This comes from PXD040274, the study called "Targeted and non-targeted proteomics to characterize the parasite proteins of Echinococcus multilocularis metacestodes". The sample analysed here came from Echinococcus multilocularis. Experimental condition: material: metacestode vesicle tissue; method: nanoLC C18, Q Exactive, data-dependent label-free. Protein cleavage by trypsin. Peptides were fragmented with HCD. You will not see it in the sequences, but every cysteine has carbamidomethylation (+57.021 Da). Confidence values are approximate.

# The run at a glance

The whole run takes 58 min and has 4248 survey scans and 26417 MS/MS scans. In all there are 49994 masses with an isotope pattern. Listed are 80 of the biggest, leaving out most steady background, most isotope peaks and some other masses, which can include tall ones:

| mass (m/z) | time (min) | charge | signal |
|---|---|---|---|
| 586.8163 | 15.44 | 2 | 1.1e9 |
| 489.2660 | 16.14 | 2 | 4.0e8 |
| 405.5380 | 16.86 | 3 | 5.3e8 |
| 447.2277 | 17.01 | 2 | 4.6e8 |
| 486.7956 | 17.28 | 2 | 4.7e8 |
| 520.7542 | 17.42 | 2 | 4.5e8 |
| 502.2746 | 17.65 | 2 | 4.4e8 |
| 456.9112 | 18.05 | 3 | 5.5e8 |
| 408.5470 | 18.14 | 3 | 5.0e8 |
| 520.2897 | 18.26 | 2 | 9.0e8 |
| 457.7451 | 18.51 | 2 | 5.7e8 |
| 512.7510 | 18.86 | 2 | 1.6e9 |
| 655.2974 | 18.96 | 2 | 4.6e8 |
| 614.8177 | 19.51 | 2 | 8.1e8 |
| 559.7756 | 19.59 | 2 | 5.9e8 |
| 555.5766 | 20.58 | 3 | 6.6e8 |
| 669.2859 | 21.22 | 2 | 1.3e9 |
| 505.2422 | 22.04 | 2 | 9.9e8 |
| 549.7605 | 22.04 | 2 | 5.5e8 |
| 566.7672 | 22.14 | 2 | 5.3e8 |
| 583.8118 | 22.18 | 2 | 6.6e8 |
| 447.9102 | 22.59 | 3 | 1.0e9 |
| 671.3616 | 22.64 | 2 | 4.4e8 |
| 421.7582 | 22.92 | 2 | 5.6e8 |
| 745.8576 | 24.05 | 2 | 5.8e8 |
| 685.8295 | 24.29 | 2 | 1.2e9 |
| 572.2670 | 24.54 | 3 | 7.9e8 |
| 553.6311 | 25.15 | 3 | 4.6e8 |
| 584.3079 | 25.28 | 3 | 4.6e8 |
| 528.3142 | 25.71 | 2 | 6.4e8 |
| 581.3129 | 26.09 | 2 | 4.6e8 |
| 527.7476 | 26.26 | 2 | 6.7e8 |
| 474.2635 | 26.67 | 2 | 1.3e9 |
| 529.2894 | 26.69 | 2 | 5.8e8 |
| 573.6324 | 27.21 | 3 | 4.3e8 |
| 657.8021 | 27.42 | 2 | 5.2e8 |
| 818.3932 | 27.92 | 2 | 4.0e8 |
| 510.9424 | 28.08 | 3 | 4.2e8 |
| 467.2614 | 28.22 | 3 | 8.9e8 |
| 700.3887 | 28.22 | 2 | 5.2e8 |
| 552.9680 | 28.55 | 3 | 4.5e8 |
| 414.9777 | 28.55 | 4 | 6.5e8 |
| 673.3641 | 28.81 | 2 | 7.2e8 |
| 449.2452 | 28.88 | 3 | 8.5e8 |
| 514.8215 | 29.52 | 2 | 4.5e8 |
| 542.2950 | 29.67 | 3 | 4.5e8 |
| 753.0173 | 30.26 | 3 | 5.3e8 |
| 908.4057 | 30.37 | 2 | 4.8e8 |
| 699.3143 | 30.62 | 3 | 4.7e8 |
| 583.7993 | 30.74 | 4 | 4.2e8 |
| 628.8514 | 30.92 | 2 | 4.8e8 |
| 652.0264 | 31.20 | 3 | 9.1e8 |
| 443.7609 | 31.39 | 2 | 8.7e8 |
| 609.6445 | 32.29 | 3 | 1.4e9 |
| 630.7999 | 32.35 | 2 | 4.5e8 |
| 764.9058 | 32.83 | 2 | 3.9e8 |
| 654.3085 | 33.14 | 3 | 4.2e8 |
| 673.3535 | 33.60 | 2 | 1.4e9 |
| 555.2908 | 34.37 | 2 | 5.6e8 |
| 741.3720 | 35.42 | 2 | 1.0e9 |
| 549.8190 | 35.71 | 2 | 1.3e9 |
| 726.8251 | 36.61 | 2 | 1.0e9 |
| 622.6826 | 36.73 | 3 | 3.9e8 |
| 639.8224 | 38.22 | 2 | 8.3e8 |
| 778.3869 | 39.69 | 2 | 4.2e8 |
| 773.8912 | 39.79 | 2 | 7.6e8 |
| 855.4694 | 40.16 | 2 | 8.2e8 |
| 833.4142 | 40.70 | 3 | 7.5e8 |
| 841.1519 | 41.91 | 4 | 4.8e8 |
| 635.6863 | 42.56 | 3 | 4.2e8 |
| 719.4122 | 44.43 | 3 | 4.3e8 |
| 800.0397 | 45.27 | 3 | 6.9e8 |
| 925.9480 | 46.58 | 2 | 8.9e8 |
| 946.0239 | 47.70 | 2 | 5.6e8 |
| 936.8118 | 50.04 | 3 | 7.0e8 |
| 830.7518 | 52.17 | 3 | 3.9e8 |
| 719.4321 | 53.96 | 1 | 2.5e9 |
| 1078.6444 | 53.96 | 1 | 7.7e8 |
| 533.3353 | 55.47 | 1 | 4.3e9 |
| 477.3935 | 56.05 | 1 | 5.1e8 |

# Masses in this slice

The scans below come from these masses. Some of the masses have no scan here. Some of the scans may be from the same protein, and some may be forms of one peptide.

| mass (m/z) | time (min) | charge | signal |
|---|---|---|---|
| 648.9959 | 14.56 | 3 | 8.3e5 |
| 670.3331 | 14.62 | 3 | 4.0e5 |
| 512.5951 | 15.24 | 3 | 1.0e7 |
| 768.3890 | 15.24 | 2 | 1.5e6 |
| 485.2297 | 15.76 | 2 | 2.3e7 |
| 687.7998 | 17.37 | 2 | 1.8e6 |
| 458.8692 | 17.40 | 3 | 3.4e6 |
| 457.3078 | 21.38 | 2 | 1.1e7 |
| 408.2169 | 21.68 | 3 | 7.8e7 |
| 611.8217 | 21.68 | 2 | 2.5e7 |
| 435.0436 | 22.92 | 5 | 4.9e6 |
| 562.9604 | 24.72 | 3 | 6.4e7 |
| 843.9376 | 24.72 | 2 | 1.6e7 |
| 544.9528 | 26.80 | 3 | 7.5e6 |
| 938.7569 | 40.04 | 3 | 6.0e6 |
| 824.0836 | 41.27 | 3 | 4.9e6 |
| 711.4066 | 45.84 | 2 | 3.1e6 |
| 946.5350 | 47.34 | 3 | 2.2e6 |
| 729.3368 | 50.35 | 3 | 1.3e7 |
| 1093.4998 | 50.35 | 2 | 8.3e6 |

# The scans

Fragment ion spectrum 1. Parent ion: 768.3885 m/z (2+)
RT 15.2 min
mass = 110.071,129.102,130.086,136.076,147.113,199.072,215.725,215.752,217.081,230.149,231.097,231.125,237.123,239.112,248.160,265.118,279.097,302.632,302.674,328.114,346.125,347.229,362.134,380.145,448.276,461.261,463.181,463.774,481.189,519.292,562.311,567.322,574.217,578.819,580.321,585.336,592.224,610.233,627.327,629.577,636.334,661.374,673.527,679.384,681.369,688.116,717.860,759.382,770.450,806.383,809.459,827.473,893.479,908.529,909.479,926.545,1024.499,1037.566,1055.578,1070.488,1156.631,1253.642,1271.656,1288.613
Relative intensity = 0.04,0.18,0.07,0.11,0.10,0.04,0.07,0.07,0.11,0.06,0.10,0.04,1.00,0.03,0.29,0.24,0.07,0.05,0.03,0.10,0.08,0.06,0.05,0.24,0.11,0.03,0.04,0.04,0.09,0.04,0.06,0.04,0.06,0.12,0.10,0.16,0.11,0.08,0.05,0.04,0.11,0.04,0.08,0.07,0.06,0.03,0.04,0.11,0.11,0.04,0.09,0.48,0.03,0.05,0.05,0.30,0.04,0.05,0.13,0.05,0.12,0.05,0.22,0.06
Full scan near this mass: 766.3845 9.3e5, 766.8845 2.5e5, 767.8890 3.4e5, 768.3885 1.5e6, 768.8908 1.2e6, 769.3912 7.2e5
Ranked matches:
- TYDTEVGGKHTVTK, 0.99
Labelled peaks:
  147.113 y1
  248.160 y2
  347.229 y3
  448.276 y4
  585.336 y5
  770.450 y7
  827.473 y8
  926.545 y9
  463.774 y9²⁺
  1055.578 y10
  1156.631 y11
  578.819 y11²⁺
  1271.656 y12
  636.334 y12²⁺
  717.860 y13²⁺
  265.118 b2
  380.145 b3
  481.189 b4
  610.233 b5
  1288.613 b12
  129.102 y1-H2O
  130.086 y1-NH3
  230.149 y2-H2O
  567.322 y5-H2O
  809.459 y8-H2O
  908.529 y9-H2O
  1037.566 y10-H2O
  519.292 y10-H2O²⁺
  1253.642 y12-H2O
  627.327 y12-H2O²⁺
  362.134 b3-H2O
  463.181 b4-H2O
  592.224 b5-H2O
  1070.488 b10-H2O
  237.123 a2
  759.382 precursor-H2O²⁺
  199.072 internal-DT-H2O
  217.081 internal-DT
  231.097 internal-TE
  239.112 internal-HT
  279.097 internal-YD
  328.114 internal-DTE-H2O
  346.125 internal-DTE
  110.071 imm H
  136.076 imm Y

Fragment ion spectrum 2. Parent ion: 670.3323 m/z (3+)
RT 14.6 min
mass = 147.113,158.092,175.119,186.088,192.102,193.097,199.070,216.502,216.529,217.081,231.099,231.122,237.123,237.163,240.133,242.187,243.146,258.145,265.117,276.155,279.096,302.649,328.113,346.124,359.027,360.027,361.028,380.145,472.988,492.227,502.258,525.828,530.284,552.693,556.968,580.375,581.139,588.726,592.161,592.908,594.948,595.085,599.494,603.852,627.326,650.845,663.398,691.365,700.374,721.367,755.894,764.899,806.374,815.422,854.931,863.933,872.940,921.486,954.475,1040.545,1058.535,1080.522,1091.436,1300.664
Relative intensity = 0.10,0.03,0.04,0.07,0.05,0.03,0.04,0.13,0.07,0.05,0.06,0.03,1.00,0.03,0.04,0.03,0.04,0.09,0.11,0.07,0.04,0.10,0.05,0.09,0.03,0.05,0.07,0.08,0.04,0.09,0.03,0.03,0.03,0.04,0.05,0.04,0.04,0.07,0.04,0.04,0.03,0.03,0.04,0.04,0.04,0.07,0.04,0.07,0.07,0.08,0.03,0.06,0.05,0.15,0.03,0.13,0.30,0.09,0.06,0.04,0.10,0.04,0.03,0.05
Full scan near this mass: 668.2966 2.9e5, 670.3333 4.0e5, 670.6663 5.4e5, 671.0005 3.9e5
Relative to scan 1, this peptide measures about 473.21 Da heavier. Recurring here: scan 1's b2, b3 and y1. Shifted by that mass, divided by the ion's charge: scan 1's y2 to 721.367 (y6 here), y4 to 921.486 (y8 here), y5 to 1058.535 (y9 here), y8 to 1300.664 (y12 here), y9²⁺ to 700.374 (y13²⁺ here).
Ranked matches:
- TYDTEVGGKHTVTKSEEK, 0.99
Labelled peaks:
  147.113 y1
  276.155 y2
  492.227 y4
  721.367 y6
  921.486 y8
  1058.535 y9
  1300.664 y12
  650.845 y12²⁺
  700.374 y13²⁺
  764.899 y14²⁺
  815.422 y15²⁺
  872.940 y16²⁺
  954.475 y17²⁺
  265.117 b2
  380.145 b3
  258.145 y2-H2O
  1040.545 y9-H2O
  691.365 y13-H2O²⁺
  755.894 y14-H2O²⁺
  863.933 y16-H2O²⁺
  237.123 a2
  199.070 internal-DT-H2O
  217.081 internal-DT
  231.099 internal-TE
  243.146 internal-GGK
  279.096 internal-YD
  328.113 internal-DTE-H2O
  346.124 internal-DTE

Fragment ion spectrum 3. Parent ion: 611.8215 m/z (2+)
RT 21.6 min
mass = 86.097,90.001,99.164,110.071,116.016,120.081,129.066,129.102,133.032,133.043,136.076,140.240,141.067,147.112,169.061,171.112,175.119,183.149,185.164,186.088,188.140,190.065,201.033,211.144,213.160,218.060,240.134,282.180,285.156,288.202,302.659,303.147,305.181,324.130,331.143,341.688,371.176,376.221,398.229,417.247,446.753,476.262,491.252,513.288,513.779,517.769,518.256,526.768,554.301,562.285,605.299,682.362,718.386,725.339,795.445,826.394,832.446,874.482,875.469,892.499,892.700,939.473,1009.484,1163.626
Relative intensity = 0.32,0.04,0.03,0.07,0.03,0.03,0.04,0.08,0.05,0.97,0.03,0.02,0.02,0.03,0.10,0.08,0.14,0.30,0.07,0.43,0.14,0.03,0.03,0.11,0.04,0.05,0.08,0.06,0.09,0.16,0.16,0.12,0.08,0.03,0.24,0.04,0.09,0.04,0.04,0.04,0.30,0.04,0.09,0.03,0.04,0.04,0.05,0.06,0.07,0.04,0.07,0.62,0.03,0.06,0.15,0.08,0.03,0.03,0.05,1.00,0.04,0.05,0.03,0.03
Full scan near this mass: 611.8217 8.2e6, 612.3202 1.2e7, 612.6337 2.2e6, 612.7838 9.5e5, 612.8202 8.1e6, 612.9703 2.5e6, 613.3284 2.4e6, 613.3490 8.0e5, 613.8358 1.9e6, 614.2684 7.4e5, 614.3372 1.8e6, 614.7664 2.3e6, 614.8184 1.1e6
Ranked matches:
- LGCPIAGHELR, 0.99
Labelled peaks:
  175.119 y1
  288.202 y2
  417.247 y3
  554.301 y4
  682.362 y6
  341.688 y6²⁺
  795.445 y7
  398.229 y7²⁺
  892.499 y8
  446.753 y8²⁺
  526.768 y9²⁺
  171.112 b2
  331.143 b3
  874.482 y8-H2O
  875.469 y8-NH3
  518.256 y9-NH3²⁺
  303.147 a3
  129.066 internal-AG
  183.149 internal-PI-CO
  190.065 internal-GC-CO
  211.144 internal-PI
  218.060 internal-GC
  282.180 internal-PIA
  324.130 internal-GHE
  371.176 internal-CPI
  476.262 internal-PIAGH
  605.299 internal-PIAGHE
  86.097 imm L/I
  110.071 imm H
  133.043 imm C(cam)
Likely interfering peptide: GQVITYDAATGK (2+, m/z 612.32): y1 147.112, b2 186.088, b3 285.156, y3 305.181, y4 376.221, y6 562.285, y8 826.394, y9 939.473

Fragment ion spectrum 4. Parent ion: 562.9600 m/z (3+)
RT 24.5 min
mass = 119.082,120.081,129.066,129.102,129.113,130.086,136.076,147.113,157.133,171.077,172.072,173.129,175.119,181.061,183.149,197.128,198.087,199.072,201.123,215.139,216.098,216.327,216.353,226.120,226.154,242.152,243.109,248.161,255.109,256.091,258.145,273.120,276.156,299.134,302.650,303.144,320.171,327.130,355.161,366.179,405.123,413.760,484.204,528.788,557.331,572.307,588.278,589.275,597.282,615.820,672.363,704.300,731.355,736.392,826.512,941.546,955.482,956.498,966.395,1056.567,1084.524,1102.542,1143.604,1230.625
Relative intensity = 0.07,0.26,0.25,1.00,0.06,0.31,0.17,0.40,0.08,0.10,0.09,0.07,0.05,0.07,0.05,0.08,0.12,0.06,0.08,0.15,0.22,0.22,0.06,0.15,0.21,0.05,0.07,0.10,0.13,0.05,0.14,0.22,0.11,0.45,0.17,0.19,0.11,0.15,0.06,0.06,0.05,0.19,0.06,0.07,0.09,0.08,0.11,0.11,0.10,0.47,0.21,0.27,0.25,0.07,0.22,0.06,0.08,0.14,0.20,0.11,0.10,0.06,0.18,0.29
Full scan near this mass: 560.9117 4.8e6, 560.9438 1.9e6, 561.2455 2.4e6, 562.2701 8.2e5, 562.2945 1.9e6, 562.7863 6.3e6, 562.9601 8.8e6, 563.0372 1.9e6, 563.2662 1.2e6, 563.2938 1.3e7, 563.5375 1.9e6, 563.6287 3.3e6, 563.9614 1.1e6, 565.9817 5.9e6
Ranked matches:
- TNGAISSDDIRPALEK, 0.99
Labelled peaks:
  147.113 y1
  276.156 y2
  557.331 y5
  826.512 y7
  413.760 y7²⁺
  941.546 y8
  1056.567 y9
  528.788 y9²⁺
  1143.604 y10
  572.307 y10²⁺
  1230.625 y11
  615.820 y11²⁺
  672.363 y12²⁺
  736.392 y14²⁺
  216.098 b2
  273.120 b3
  129.102 y1-H2O
  130.086 y1-NH3
  258.145 y2-H2O
  198.087 b2-H2O
  199.072 b2-NH3
  255.109 b3-H2O
  256.091 b3-NH3
  327.130 b4-NH3
  242.152 internal-GAI
  243.109 internal-NGA
  405.123 internal-SSDD
  129.113 imm R

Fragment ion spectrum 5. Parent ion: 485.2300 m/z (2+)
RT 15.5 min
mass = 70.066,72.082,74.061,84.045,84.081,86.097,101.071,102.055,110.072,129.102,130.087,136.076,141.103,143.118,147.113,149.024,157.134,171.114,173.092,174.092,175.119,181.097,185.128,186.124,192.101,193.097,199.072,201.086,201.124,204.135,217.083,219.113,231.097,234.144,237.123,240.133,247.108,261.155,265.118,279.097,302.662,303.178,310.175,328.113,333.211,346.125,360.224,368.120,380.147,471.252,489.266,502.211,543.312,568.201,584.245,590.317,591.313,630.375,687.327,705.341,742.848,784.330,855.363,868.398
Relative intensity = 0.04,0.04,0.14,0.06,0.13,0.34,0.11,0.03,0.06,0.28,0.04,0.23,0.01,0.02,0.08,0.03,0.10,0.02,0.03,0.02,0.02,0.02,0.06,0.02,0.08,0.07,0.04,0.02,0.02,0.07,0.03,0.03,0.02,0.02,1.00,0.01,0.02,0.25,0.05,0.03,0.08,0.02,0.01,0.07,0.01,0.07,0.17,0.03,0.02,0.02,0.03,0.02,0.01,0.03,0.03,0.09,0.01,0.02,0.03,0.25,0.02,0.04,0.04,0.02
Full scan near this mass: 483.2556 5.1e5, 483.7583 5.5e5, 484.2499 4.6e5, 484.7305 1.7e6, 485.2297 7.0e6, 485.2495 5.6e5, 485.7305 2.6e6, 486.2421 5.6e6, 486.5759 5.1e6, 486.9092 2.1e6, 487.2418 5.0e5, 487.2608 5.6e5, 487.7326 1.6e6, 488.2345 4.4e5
Compared with scan 1, the neutral mass is about 566.32 Da lighter. Recurring here: that scan's b2, b3 and y1. Moved by the same mass: that scan's y7 to 204.135 (y2 here), y8 to 261.155 (y3 here), y9 to 360.224 (y4 here), y10 to 489.266 (y5 here), y11 to 590.317 (y6 here).
Ranked matches:
- TYDTEVGGK, 0.99
Labelled peaks:
  147.113 y1
  204.135 y2
  261.155 y3
  360.224 y4
  489.266 y5
  590.317 y6
  705.341 y7
  868.398 y8
  265.118 b2
  380.147 b3
  129.102 y1-H2O
  130.087 y1-NH3
  186.124 y2-H2O
  471.252 y5-H2O
  687.327 y7-H2O
  247.108 b2-H2O
  74.061 a1
  237.123 a2
  199.072 internal-DT-H2O
  217.083 internal-DT
  231.097 internal-TE
  279.097 internal-YD
  328.113 internal-DTE-H2O
  346.125 internal-DTE
  72.082 imm V
  84.045 imm E-H2O
  84.081 imm K-NH3
  102.055 imm E
  136.076 imm Y

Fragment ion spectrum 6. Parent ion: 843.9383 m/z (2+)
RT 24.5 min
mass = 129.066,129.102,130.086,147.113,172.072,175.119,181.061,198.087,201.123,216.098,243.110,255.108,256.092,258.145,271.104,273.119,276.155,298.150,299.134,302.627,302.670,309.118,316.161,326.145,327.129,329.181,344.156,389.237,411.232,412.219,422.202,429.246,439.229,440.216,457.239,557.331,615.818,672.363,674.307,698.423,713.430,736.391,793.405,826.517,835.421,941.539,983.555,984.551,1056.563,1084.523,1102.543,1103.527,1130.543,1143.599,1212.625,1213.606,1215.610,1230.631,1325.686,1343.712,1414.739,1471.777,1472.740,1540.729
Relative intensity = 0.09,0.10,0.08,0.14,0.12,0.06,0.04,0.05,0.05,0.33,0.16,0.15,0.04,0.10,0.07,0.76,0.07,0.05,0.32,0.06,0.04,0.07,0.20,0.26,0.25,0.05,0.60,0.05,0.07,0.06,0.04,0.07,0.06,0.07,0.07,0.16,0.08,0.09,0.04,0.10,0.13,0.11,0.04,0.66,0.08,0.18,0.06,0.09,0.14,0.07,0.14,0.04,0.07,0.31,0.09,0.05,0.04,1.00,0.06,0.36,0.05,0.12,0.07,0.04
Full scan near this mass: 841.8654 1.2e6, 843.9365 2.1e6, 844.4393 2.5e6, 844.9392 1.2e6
The same neutral mass as scan 4, in a different charge state and at about the same time. The peaks in common include that scan's y7, y8, y9, y10, y11, y11²⁺, y12²⁺ and y14²⁺.
Ranked matches:
- TNGAISSDDIRPALEK, 0.99
Labelled peaks:
  147.113 y1
  276.155 y2
  389.237 y3
  557.331 y5
  713.430 y6
  826.517 y7
  941.539 y8
  1056.563 y9
  1143.599 y10
  1230.631 y11
  615.818 y11²⁺
  1343.712 y12
  672.363 y12²⁺
  1414.739 y13
  1471.777 y14
  736.391 y14²⁺
  793.405 y15²⁺
  216.098 b2
  273.119 b3
  344.156 b4
  457.239 b5
  1130.543 b11
  129.102 y1-H2O
  130.086 y1-NH3
  258.145 y2-H2O
  1212.625 y11-H2O
  1213.606 y11-NH3
  198.087 b2-H2O
  255.108 b3-H2O
  256.092 b3-NH3
  326.145 b4-H2O
  327.129 b4-NH3
  439.229 b5-H2O
  440.216 b5-NH3
  316.161 a4
  429.246 a5
  1102.543 a11
  835.421 precursor-NH3²⁺
  129.066 internal-GA
  172.072 internal-NG
  201.123 internal-IS
  243.110 internal-NGA
  329.181 internal-GAIS

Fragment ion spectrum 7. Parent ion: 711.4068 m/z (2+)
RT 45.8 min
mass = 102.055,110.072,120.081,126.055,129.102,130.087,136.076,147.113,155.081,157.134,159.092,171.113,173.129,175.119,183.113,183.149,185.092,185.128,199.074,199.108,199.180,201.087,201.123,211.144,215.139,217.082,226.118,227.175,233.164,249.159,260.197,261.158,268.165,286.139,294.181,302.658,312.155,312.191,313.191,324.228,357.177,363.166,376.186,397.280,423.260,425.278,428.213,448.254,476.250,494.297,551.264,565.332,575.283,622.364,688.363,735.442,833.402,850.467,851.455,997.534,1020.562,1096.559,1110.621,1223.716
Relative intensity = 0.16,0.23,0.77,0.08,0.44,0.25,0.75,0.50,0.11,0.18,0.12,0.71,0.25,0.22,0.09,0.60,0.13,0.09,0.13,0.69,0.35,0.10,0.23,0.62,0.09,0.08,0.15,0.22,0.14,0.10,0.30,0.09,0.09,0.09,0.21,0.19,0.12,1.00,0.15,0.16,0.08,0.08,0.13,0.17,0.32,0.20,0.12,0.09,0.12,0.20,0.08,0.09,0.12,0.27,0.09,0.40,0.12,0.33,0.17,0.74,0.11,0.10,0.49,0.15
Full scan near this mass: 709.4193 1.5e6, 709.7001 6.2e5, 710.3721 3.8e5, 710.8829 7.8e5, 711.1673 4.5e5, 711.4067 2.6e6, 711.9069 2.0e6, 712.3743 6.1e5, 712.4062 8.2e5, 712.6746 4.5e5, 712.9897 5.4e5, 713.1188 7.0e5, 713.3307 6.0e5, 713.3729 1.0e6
Ranked matches:
- TPIIFDLGAAYLK, 0.99
Labelled peaks:
  147.113 y1
  260.197 y2
  423.260 y3
  494.297 y4
  565.332 y5
  735.442 y7
  850.467 y8
  997.534 y9
  1110.621 y10
  199.108 b2
  312.191 b3
  425.278 b4
  129.102 y1-H2O
  130.087 y1-NH3
  294.181 b3-H2O
  171.113 a2
  397.280 a4
  183.149 internal-PI-CO
  199.180 internal-II-CO
  211.144 internal-PI
  227.175 internal-II
  233.164 internal-IF-CO
  261.158 internal-IF
  286.139 internal-DLG
  324.228 internal-PII
  357.177 internal-DLGA
  363.166 internal-GAAY
  376.186 internal-IFD
  120.081 imm F
  136.076 imm Y

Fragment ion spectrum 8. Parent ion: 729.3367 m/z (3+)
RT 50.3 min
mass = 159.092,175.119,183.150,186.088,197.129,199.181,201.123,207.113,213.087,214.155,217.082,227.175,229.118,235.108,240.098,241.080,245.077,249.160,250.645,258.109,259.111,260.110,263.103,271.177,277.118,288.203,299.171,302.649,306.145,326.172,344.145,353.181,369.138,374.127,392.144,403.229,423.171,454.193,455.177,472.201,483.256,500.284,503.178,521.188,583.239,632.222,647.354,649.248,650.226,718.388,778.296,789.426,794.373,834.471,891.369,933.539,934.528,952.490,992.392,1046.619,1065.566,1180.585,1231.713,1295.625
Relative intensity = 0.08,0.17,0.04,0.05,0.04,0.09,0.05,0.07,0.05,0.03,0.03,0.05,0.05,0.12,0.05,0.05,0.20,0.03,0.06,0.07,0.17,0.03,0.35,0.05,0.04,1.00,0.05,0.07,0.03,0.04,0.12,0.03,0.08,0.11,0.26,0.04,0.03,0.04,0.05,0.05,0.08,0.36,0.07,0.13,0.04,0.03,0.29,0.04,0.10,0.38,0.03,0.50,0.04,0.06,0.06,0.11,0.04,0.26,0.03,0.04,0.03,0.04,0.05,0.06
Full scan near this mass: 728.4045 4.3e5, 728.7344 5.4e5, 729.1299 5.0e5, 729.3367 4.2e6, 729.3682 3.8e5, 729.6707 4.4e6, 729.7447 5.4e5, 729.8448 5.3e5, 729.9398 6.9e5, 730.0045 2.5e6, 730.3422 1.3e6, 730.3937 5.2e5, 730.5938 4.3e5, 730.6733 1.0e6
Ranked matches:
- [+42.0106]-SFDEEQLDDLYAAFPDLR, 0.99
Labelled peaks:
  175.119 y1
  288.203 y2
  403.229 y3
  500.284 y4
  250.645 y4²⁺
  647.354 y5
  718.388 y6
  789.426 y7
  952.490 y8
  1065.566 y9
  1180.585 y10
  1295.625 y11
  277.118 b2
  392.144 b3
  521.188 b4
  650.226 b5
  778.296 b6
  891.369 b7
  271.177 y2-NH3
  483.256 y4-NH3
  259.111 b2-H2O
  503.178 b4-H2O
  632.222 b5-H2O
  201.123 internal-LD-CO
  207.113 internal-YA-CO
  213.087 internal-PD
  217.082 internal-DE-CO
  229.118 internal-LD
  235.108 internal-YA
  240.098 internal-EQ-H2O
  245.077 internal-DE
  258.109 internal-EQ
  263.103 internal-FD
  306.145 internal-YAA
  326.172 internal-PDL
  344.145 internal-LDD
  472.201 internal-QLDD

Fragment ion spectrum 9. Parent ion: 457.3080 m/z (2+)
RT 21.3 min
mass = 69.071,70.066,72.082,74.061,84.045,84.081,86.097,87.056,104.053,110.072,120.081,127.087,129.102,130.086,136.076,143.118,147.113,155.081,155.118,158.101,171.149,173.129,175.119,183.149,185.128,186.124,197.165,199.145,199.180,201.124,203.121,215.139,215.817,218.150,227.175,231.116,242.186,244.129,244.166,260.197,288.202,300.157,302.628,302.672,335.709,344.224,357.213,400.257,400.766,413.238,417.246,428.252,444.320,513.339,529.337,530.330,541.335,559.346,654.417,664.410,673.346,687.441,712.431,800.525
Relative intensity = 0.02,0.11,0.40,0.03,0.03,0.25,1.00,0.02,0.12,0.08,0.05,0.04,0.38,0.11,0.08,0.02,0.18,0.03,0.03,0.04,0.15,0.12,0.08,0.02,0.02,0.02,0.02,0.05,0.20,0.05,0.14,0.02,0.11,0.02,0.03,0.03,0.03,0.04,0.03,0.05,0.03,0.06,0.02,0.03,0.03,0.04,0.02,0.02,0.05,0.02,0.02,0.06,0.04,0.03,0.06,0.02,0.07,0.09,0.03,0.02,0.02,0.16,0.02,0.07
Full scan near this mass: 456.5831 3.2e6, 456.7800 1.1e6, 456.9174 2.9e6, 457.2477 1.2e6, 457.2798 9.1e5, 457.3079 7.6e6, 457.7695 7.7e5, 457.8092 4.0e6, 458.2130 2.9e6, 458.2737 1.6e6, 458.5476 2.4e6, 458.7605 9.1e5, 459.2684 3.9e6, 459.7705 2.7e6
Ranked matches:
- ILKDAILK, 0.99
Labelled peaks:
  147.113 y1
  260.197 y2
  444.320 y4
  559.346 y5
  687.441 y6
  344.224 y6²⁺
  800.525 y7
  400.766 y7²⁺
  227.175 b2
  541.335 b5
  654.417 b6
  129.102 y1-H2O
  130.086 y1-NH3
  242.186 y2-H2O
  335.709 y6-NH3²⁺
  199.180 a2
  513.339 a5
  185.128 internal-AI
  244.129 internal-KD
  300.157 internal-DAI
  357.213 internal-LKD
  413.238 internal-DAIL
  428.252 internal-LKDA
  84.081 imm K-NH3
  86.097 imm L/I

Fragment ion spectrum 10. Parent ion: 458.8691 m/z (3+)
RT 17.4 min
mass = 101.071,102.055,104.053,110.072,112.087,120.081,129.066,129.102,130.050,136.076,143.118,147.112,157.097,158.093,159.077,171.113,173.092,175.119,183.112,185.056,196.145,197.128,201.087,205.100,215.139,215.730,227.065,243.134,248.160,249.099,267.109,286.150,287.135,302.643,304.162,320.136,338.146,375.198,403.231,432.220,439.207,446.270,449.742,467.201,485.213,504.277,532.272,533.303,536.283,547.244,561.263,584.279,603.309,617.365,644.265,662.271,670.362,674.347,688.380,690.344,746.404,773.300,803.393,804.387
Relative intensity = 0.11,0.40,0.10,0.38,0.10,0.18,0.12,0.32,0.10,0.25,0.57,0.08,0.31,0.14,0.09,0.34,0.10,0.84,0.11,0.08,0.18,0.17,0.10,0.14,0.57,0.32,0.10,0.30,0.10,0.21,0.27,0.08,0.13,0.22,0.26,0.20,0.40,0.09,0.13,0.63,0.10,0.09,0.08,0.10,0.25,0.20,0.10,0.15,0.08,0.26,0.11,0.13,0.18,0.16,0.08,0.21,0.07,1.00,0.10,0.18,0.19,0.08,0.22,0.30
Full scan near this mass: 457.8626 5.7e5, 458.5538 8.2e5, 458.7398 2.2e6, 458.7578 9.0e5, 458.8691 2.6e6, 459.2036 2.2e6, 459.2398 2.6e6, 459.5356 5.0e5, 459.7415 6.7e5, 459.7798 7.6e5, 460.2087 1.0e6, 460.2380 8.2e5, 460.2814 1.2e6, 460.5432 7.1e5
Ranked matches:
- EHAFVEDDGAER, 0.99
Labelled peaks:
  175.119 y1
  304.162 y2
  375.198 y3
  432.220 y4
  547.244 y5
  662.271 y6
  267.109 b2
  338.146 b3
  485.213 b4
  584.279 b5
  158.093 y1-NH3
  286.150 y2-H2O
  287.135 y2-NH3
  644.265 y6-H2O
  773.300 y7-H2O
  249.099 b2-H2O
  320.136 b3-H2O
  467.201 b4-H2O
  102.055 a1
  110.072 imm H
  112.087 imm R-NH3
  120.081 imm F
Likely interfering peptide: LEAAEVER (2+, m/z 458.74): b2 243.134, y3 403.231, y4 532.272, y5 603.309, y6 674.347, y7 803.393

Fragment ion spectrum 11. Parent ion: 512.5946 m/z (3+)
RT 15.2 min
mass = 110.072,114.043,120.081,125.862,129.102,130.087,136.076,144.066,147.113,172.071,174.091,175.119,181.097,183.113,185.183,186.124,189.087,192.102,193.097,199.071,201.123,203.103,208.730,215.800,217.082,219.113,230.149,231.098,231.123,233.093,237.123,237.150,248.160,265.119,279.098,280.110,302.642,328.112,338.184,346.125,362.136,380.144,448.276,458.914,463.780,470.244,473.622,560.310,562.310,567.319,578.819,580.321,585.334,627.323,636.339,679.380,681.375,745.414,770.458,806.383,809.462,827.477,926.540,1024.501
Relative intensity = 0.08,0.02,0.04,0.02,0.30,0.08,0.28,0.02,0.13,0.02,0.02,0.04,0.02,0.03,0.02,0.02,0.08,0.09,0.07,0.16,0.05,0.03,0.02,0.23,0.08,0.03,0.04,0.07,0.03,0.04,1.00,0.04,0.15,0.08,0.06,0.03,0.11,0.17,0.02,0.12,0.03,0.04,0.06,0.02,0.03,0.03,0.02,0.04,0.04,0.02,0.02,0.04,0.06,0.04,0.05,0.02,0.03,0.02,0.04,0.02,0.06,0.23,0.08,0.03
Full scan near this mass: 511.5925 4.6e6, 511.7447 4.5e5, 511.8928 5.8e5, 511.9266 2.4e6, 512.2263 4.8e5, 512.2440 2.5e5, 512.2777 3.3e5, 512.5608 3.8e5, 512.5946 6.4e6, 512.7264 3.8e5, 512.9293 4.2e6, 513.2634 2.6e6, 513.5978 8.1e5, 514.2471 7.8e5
Same neutral mass as scan 1, at another charge and at about the same time. The peaks in common include that scan's y4, y5, y7, y8, y9, y9²⁺, y11²⁺ and y12²⁺.
Ranked matches:
- TYDTEVGGKHTVTK, 0.99
Labelled peaks:
  147.113 y1
  248.160 y2
  448.276 y4
  585.334 y5
  770.458 y7
  827.477 y8
  926.540 y9
  463.780 y9²⁺
  578.819 y11²⁺
  636.339 y12²⁺
  265.119 b2
  380.144 b3
  129.102 y1-H2O
  130.087 y1-NH3
  230.149 y2-H2O
  567.319 y5-H2O
  809.462 y8-H2O
  627.323 y12-H2O²⁺
  362.136 b3-H2O
  237.123 a2
  183.113 internal-TV-H2O
  186.124 internal-GK
  189.087 internal-DT-CO
  199.071 internal-DT-H2O
  201.123 internal-TV
  203.103 internal-TE-CO
  217.082 internal-DT
  231.098 internal-TE
  279.098 internal-YD
  328.112 internal-DTE-H2O
  338.184 internal-HTV
  346.125 internal-DTE
  110.072 imm H
  136.076 imm Y

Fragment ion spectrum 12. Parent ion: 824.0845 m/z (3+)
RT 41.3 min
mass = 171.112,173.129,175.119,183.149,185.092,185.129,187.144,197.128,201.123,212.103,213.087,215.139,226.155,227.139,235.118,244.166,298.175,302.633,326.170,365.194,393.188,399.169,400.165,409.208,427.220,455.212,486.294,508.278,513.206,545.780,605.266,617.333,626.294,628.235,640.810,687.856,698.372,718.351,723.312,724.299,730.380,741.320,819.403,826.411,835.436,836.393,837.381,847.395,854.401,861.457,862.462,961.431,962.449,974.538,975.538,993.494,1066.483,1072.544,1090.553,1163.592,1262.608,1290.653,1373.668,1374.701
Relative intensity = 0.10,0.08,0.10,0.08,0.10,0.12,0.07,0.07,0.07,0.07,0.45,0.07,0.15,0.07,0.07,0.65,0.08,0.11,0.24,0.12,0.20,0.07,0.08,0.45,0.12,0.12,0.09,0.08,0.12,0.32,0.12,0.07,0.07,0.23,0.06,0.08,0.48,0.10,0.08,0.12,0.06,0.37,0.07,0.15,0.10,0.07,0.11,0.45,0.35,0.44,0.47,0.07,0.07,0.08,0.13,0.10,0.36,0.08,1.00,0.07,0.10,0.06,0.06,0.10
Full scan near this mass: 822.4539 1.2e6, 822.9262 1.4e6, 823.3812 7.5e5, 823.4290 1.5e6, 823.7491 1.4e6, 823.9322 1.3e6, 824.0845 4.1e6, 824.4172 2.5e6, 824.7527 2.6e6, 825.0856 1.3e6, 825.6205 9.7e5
Ranked matches:
- LPDWNDIPDITVPSAHPDLEPK as its M+1 isotope, 0.98
Labelled peaks:
  244.166 y2
  486.294 y4
  698.372 y6
  835.436 y7
  993.494 y9
  1090.553 y10
  545.780 y10²⁺
  1290.653 y12
  1072.544 y19²⁺
  326.170 b3
  626.294 b5
  741.320 b6
  854.401 b7
  1066.483 b9
  226.155 y2-H2O
  227.139 y2-NH3
  409.208 y7-H2O²⁺
  723.312 b6-H2O
  724.299 b6-NH3
  836.393 b7-H2O
  837.381 b7-NH3
  1262.608 b11-H2O
  183.149 a2
  298.175 a3
  826.411 a7
  173.129 internal-TV-CO
  185.092 internal-PS
  187.144 internal-IT-CO
  197.128 internal-VP
  201.123 internal-TV
  213.087 internal-PD
  215.139 internal-IT
  235.118 internal-HP
  393.188 internal-PSAH
  399.169 internal-PDW
  427.220 internal-PDIT
  455.212 internal-PDLE
  513.206 internal-PDWN
  605.266 internal-PSAHPD
  628.235 internal-PDWND

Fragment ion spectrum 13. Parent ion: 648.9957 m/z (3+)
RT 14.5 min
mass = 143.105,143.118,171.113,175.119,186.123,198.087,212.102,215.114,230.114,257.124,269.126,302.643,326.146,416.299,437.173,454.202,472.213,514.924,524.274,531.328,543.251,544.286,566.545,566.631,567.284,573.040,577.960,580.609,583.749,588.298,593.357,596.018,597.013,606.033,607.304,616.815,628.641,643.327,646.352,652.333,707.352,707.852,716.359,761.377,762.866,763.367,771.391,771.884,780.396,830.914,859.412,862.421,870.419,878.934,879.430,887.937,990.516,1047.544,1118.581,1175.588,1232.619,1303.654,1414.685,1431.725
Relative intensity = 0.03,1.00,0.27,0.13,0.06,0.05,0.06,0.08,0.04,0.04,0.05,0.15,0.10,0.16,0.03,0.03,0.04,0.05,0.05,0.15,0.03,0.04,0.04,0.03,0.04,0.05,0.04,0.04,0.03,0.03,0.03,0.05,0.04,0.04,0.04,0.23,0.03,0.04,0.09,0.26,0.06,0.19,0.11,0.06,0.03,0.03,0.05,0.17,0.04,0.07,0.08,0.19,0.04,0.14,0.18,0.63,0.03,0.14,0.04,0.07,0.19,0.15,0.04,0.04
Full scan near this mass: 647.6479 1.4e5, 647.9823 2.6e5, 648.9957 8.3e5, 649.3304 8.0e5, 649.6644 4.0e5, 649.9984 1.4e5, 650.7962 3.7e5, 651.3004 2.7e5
Ranked matches:
- AVGGTQQAGGAGKTDDDKIR, 0.99
Labelled peaks:
  175.119 y1
  416.299 y3
  531.328 y4
  646.352 y5
  761.377 y6
  862.421 y7
  990.516 y8
  1047.544 y9
  524.274 y9²⁺
  1118.581 y10
  1175.588 y11
  588.298 y11²⁺
  1232.619 y12
  616.815 y12²⁺
  1303.654 y13
  652.333 y13²⁺
  1431.725 y14
  716.359 y14²⁺
  780.396 y15²⁺
  830.914 y16²⁺
  859.412 y17²⁺
  887.937 y18²⁺
  171.113 b2
  1414.685 y14-NH3
  707.352 y14-H2O²⁺
  707.852 y14-NH3²⁺
  771.391 y15-H2O²⁺
  771.884 y15-NH3²⁺
  878.934 y18-H2O²⁺
  879.430 y18-NH3²⁺
  143.118 a2
  643.327 precursor-NH3³⁺
  186.123 internal-GK
  212.102 internal-TQ-H2O
  230.114 internal-TQ
  257.124 internal-QQ

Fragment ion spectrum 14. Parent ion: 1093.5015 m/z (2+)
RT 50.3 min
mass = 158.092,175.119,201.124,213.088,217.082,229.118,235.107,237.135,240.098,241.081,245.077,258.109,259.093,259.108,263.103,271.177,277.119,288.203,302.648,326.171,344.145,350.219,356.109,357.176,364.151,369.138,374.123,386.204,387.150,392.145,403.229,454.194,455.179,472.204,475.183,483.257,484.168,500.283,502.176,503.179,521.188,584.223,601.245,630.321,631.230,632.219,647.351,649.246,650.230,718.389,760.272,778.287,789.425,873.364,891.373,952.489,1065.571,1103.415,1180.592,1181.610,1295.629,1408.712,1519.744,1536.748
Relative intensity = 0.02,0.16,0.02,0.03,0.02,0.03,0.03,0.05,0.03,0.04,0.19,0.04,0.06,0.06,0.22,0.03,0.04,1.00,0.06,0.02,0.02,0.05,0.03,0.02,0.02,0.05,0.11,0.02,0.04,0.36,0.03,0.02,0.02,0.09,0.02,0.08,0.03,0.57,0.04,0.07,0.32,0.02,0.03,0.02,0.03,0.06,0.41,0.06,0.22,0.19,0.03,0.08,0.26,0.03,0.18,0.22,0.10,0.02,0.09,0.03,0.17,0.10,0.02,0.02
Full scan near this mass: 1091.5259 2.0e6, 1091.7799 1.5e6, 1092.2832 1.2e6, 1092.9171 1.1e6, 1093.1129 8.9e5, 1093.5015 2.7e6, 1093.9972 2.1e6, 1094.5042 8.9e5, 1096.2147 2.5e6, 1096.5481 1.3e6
Same neutral mass as scan 8, in a different charge state and at about the same time. Shared peaks include that scan's y4, y5, y6, y7, y8, y9, y10 and y11.
Ranked matches:
- [+42.0106]-SFDEEQLDDLYAAFPDLR, 0.99
Labelled peaks:
  175.119 y1
  288.203 y2
  403.229 y3
  500.283 y4
  647.351 y5
  718.389 y6
  789.425 y7
  952.489 y8
  1065.571 y9
  1180.592 y10
  1295.629 y11
  1408.712 y12
  277.119 b2
  392.145 b3
  521.188 b4
  650.230 b5
  778.287 b6
  891.373 b7
  158.092 y1-NH3
  271.177 y2-NH3
  386.204 y3-NH3
  483.257 y4-NH3
  630.321 y5-NH3
  1519.744 y13-NH3
  259.108 b2-H2O
  503.179 b4-H2O
  632.219 b5-H2O
  760.272 b6-H2O
  873.364 b7-H2O
  1103.415 b9-H2O
  364.151 a3
  201.124 internal-LD-CO
  213.088 internal-PD
  217.082 internal-DE-CO
  229.118 internal-LD
  235.107 internal-YA
  240.098 internal-EQ-H2O
  241.081 internal-EE-H2O
  245.077 internal-DE
  258.109 internal-EQ
  259.093 internal-EE
  263.103 internal-FD
  326.171 internal-PDL
  344.145 internal-LDD
  357.176 internal-QLD
  369.138 internal-EEQ-H2O
  387.150 internal-EEQ
  472.204 internal-QLDD
  502.176 internal-DEEQ

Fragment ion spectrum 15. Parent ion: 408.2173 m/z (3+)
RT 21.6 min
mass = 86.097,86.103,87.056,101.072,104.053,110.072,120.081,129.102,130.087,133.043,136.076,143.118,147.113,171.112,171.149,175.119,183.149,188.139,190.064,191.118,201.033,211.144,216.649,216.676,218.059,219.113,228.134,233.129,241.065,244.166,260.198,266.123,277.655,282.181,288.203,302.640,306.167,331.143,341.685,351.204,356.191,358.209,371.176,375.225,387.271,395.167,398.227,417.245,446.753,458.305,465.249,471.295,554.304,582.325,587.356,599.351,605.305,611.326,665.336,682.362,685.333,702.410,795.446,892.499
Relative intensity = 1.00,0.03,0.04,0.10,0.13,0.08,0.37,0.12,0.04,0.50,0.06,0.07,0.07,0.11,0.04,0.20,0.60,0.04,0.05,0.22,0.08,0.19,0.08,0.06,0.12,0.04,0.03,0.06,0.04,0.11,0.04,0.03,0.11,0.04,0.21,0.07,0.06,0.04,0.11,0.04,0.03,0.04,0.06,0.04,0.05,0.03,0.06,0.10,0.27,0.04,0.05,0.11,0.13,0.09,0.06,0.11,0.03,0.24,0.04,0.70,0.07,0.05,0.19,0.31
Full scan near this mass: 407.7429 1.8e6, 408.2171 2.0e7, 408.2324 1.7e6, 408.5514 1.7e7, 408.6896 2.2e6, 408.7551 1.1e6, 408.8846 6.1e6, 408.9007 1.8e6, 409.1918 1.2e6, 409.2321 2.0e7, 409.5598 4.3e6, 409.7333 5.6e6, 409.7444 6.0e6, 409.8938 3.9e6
Same neutral mass as scan 3, at another charge and at about the same time. Recurring here: that scan's y3, y4, y6, y6²⁺, y7, y7²⁺, y8 and y8²⁺.
Ranked matches:
- LGCPIAGHELR, 0.99
Labelled peaks:
  175.119 y1
  288.203 y2
  417.245 y3
  554.304 y4
  277.655 y4²⁺
  611.326 y5
  306.167 y5²⁺
  682.362 y6
  341.685 y6²⁺
  795.446 y7
  398.227 y7²⁺
  892.499 y8
  446.753 y8²⁺
  171.112 b2
  331.143 b3
  665.336 y6-NH3
  143.118 a2
  183.149 internal-PI-CO
  190.064 internal-GC-CO
  211.144 internal-PI
  218.059 internal-GC
  266.123 internal-AGH
  282.181 internal-PIA
  371.176 internal-CPI
  395.167 internal-AGHE
  605.305 internal-PIAGHE
  86.097 imm L/I
  110.072 imm H
  133.043 imm C(cam)

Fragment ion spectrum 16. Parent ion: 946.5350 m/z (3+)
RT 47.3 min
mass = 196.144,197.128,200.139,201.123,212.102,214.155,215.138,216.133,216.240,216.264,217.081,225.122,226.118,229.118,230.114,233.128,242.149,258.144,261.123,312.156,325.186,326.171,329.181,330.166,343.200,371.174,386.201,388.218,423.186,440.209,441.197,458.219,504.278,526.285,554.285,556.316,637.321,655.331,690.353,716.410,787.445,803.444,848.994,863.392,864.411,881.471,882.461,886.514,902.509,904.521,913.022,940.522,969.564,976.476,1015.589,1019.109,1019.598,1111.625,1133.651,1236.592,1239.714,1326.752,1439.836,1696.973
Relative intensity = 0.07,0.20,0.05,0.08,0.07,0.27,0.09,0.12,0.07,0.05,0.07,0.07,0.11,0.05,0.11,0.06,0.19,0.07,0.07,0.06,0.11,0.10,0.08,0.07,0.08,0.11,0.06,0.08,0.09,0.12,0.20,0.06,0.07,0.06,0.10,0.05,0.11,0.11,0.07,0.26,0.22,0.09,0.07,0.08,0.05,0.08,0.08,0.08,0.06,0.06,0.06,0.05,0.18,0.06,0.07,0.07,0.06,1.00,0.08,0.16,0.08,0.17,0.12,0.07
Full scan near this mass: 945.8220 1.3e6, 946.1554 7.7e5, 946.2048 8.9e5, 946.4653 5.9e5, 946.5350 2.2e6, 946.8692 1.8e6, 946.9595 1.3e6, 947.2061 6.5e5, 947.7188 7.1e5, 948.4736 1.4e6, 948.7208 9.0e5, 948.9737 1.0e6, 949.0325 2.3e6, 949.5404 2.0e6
Ranked matches:
- QLTDLTQVLQSGILSKPQVAPSPFLR as its M+1 isotope, 0.99
Labelled peaks:
  716.410 y6
  787.445 y7
  886.514 y8
  1111.625 y10
  556.316 y10²⁺
  1239.714 y11
  1326.752 y12
  1439.836 y13
  1696.973 y16
  848.994 y16²⁺
  913.022 y17²⁺
  969.564 y18²⁺
  1019.109 y19²⁺
  1133.651 y21²⁺
  242.149 b2
  343.200 b3
  458.219 b4
  225.122 b2-NH3
  325.186 b3-H2O
  326.171 b3-NH3
  440.209 b4-H2O
  441.197 b4-NH3
  554.285 b5-NH3
  655.331 b6-NH3
  881.471 b8-H2O
  882.461 b8-NH3
  214.155 a2
  940.522 precursor-NH3³⁺
  197.128 internal-LT-H2O
  201.123 internal-LS
  212.102 internal-TQ-H2O
  215.138 internal-LT
  216.133 internal-SK
  217.081 internal-TD
  226.118 internal-PQ
  229.118 internal-DL
  230.114 internal-TQ
  258.144 internal-SGI
  312.156 internal-LTD-H2O
  329.181 internal-TQV
  330.166 internal-LTD
  386.201 internal-LQSG

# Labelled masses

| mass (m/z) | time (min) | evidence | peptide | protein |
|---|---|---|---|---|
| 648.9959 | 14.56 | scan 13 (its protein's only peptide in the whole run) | AVGGTQQAGGAGKTDDDKIR | Conserved oligomeric Golgi complex subunit 2 (A0A068Y9C8) (rests on one peptide) |
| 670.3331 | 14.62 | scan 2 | TYDTEVGGKHTVTKSEEK | Fimbrin (A0A068Y664) |
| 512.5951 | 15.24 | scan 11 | TYDTEVGGKHTVTK | Fimbrin (A0A068Y664) |
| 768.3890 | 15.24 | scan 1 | TYDTEVGGKHTVTK | Fimbrin (A0A068Y664) |
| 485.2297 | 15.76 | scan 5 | TYDTEVGGK | Fimbrin (A0A068Y664) |
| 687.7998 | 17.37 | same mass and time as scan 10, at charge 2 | EHAFVEDDGAER | Actin protein 10 (A0A087VZQ1) |
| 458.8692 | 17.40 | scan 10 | EHAFVEDDGAER | Actin protein 10 (A0A087VZQ1) |
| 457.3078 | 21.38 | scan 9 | ILKDAILK | Fimbrin (A0A068Y664) |
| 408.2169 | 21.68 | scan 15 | LGCPIAGHELR | Fimbrin (A0A068Y664) |
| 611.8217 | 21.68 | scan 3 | LGCPIAGHELR | Fimbrin (A0A068Y664) |
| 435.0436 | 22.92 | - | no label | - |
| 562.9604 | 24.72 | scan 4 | TNGAISSDDIRPALEK | Fimbrin (A0A068Y664) |
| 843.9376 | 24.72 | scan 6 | TNGAISSDDIRPALEK | Fimbrin (A0A068Y664) |
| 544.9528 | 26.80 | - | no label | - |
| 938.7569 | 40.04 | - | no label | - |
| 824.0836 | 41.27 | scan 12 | LPDWNDIPDITVPSAHPDLEPK as its M+1 isotope | Actin protein 10 (A0A087VZQ1) |
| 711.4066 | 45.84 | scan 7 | TPIIFDLGAAYLK | Actin protein 10 (A0A087VZQ1) |
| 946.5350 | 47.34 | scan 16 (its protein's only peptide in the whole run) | QLTDLTQVLQSGILSKPQVAPSPFLR as its M+1 isotope | Conserved oligomeric Golgi complex subunit 2 (A0A068Y9C8) (rests on one peptide) |
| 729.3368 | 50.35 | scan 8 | [+42.0106]-SFDEEQLDDLYAAFPDLR | Fimbrin (A0A068Y664) |
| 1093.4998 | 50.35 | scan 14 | [+42.0106]-SFDEEQLDDLYAAFPDLR | Fimbrin (A0A068Y664) |

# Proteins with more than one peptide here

- Scans 1, 2, 3, 4, 5, 6, 8, 9, 11, 14 and 15: 7 peptides of Fimbrin (EmuJ_000786800, A0A068Y664). These scans cover residues 2-46, 81-88 and 95-112 of its 618 residues.
- Scans 7, 10 and 12: 3 peptides of Actin protein 10 (EmuJ_000151250, A0A087VZQ1). These scans cover residues 12-24, 168-179 and 385-406 of its 409 residues.
- Scans 13 and 16: 2 peptides of Conserved oligomeric Golgi complex subunit 2 (EmuJ_000874500, A0A068Y9C8). These scans cover residues 580-605 and 649-668 of its 716 residues.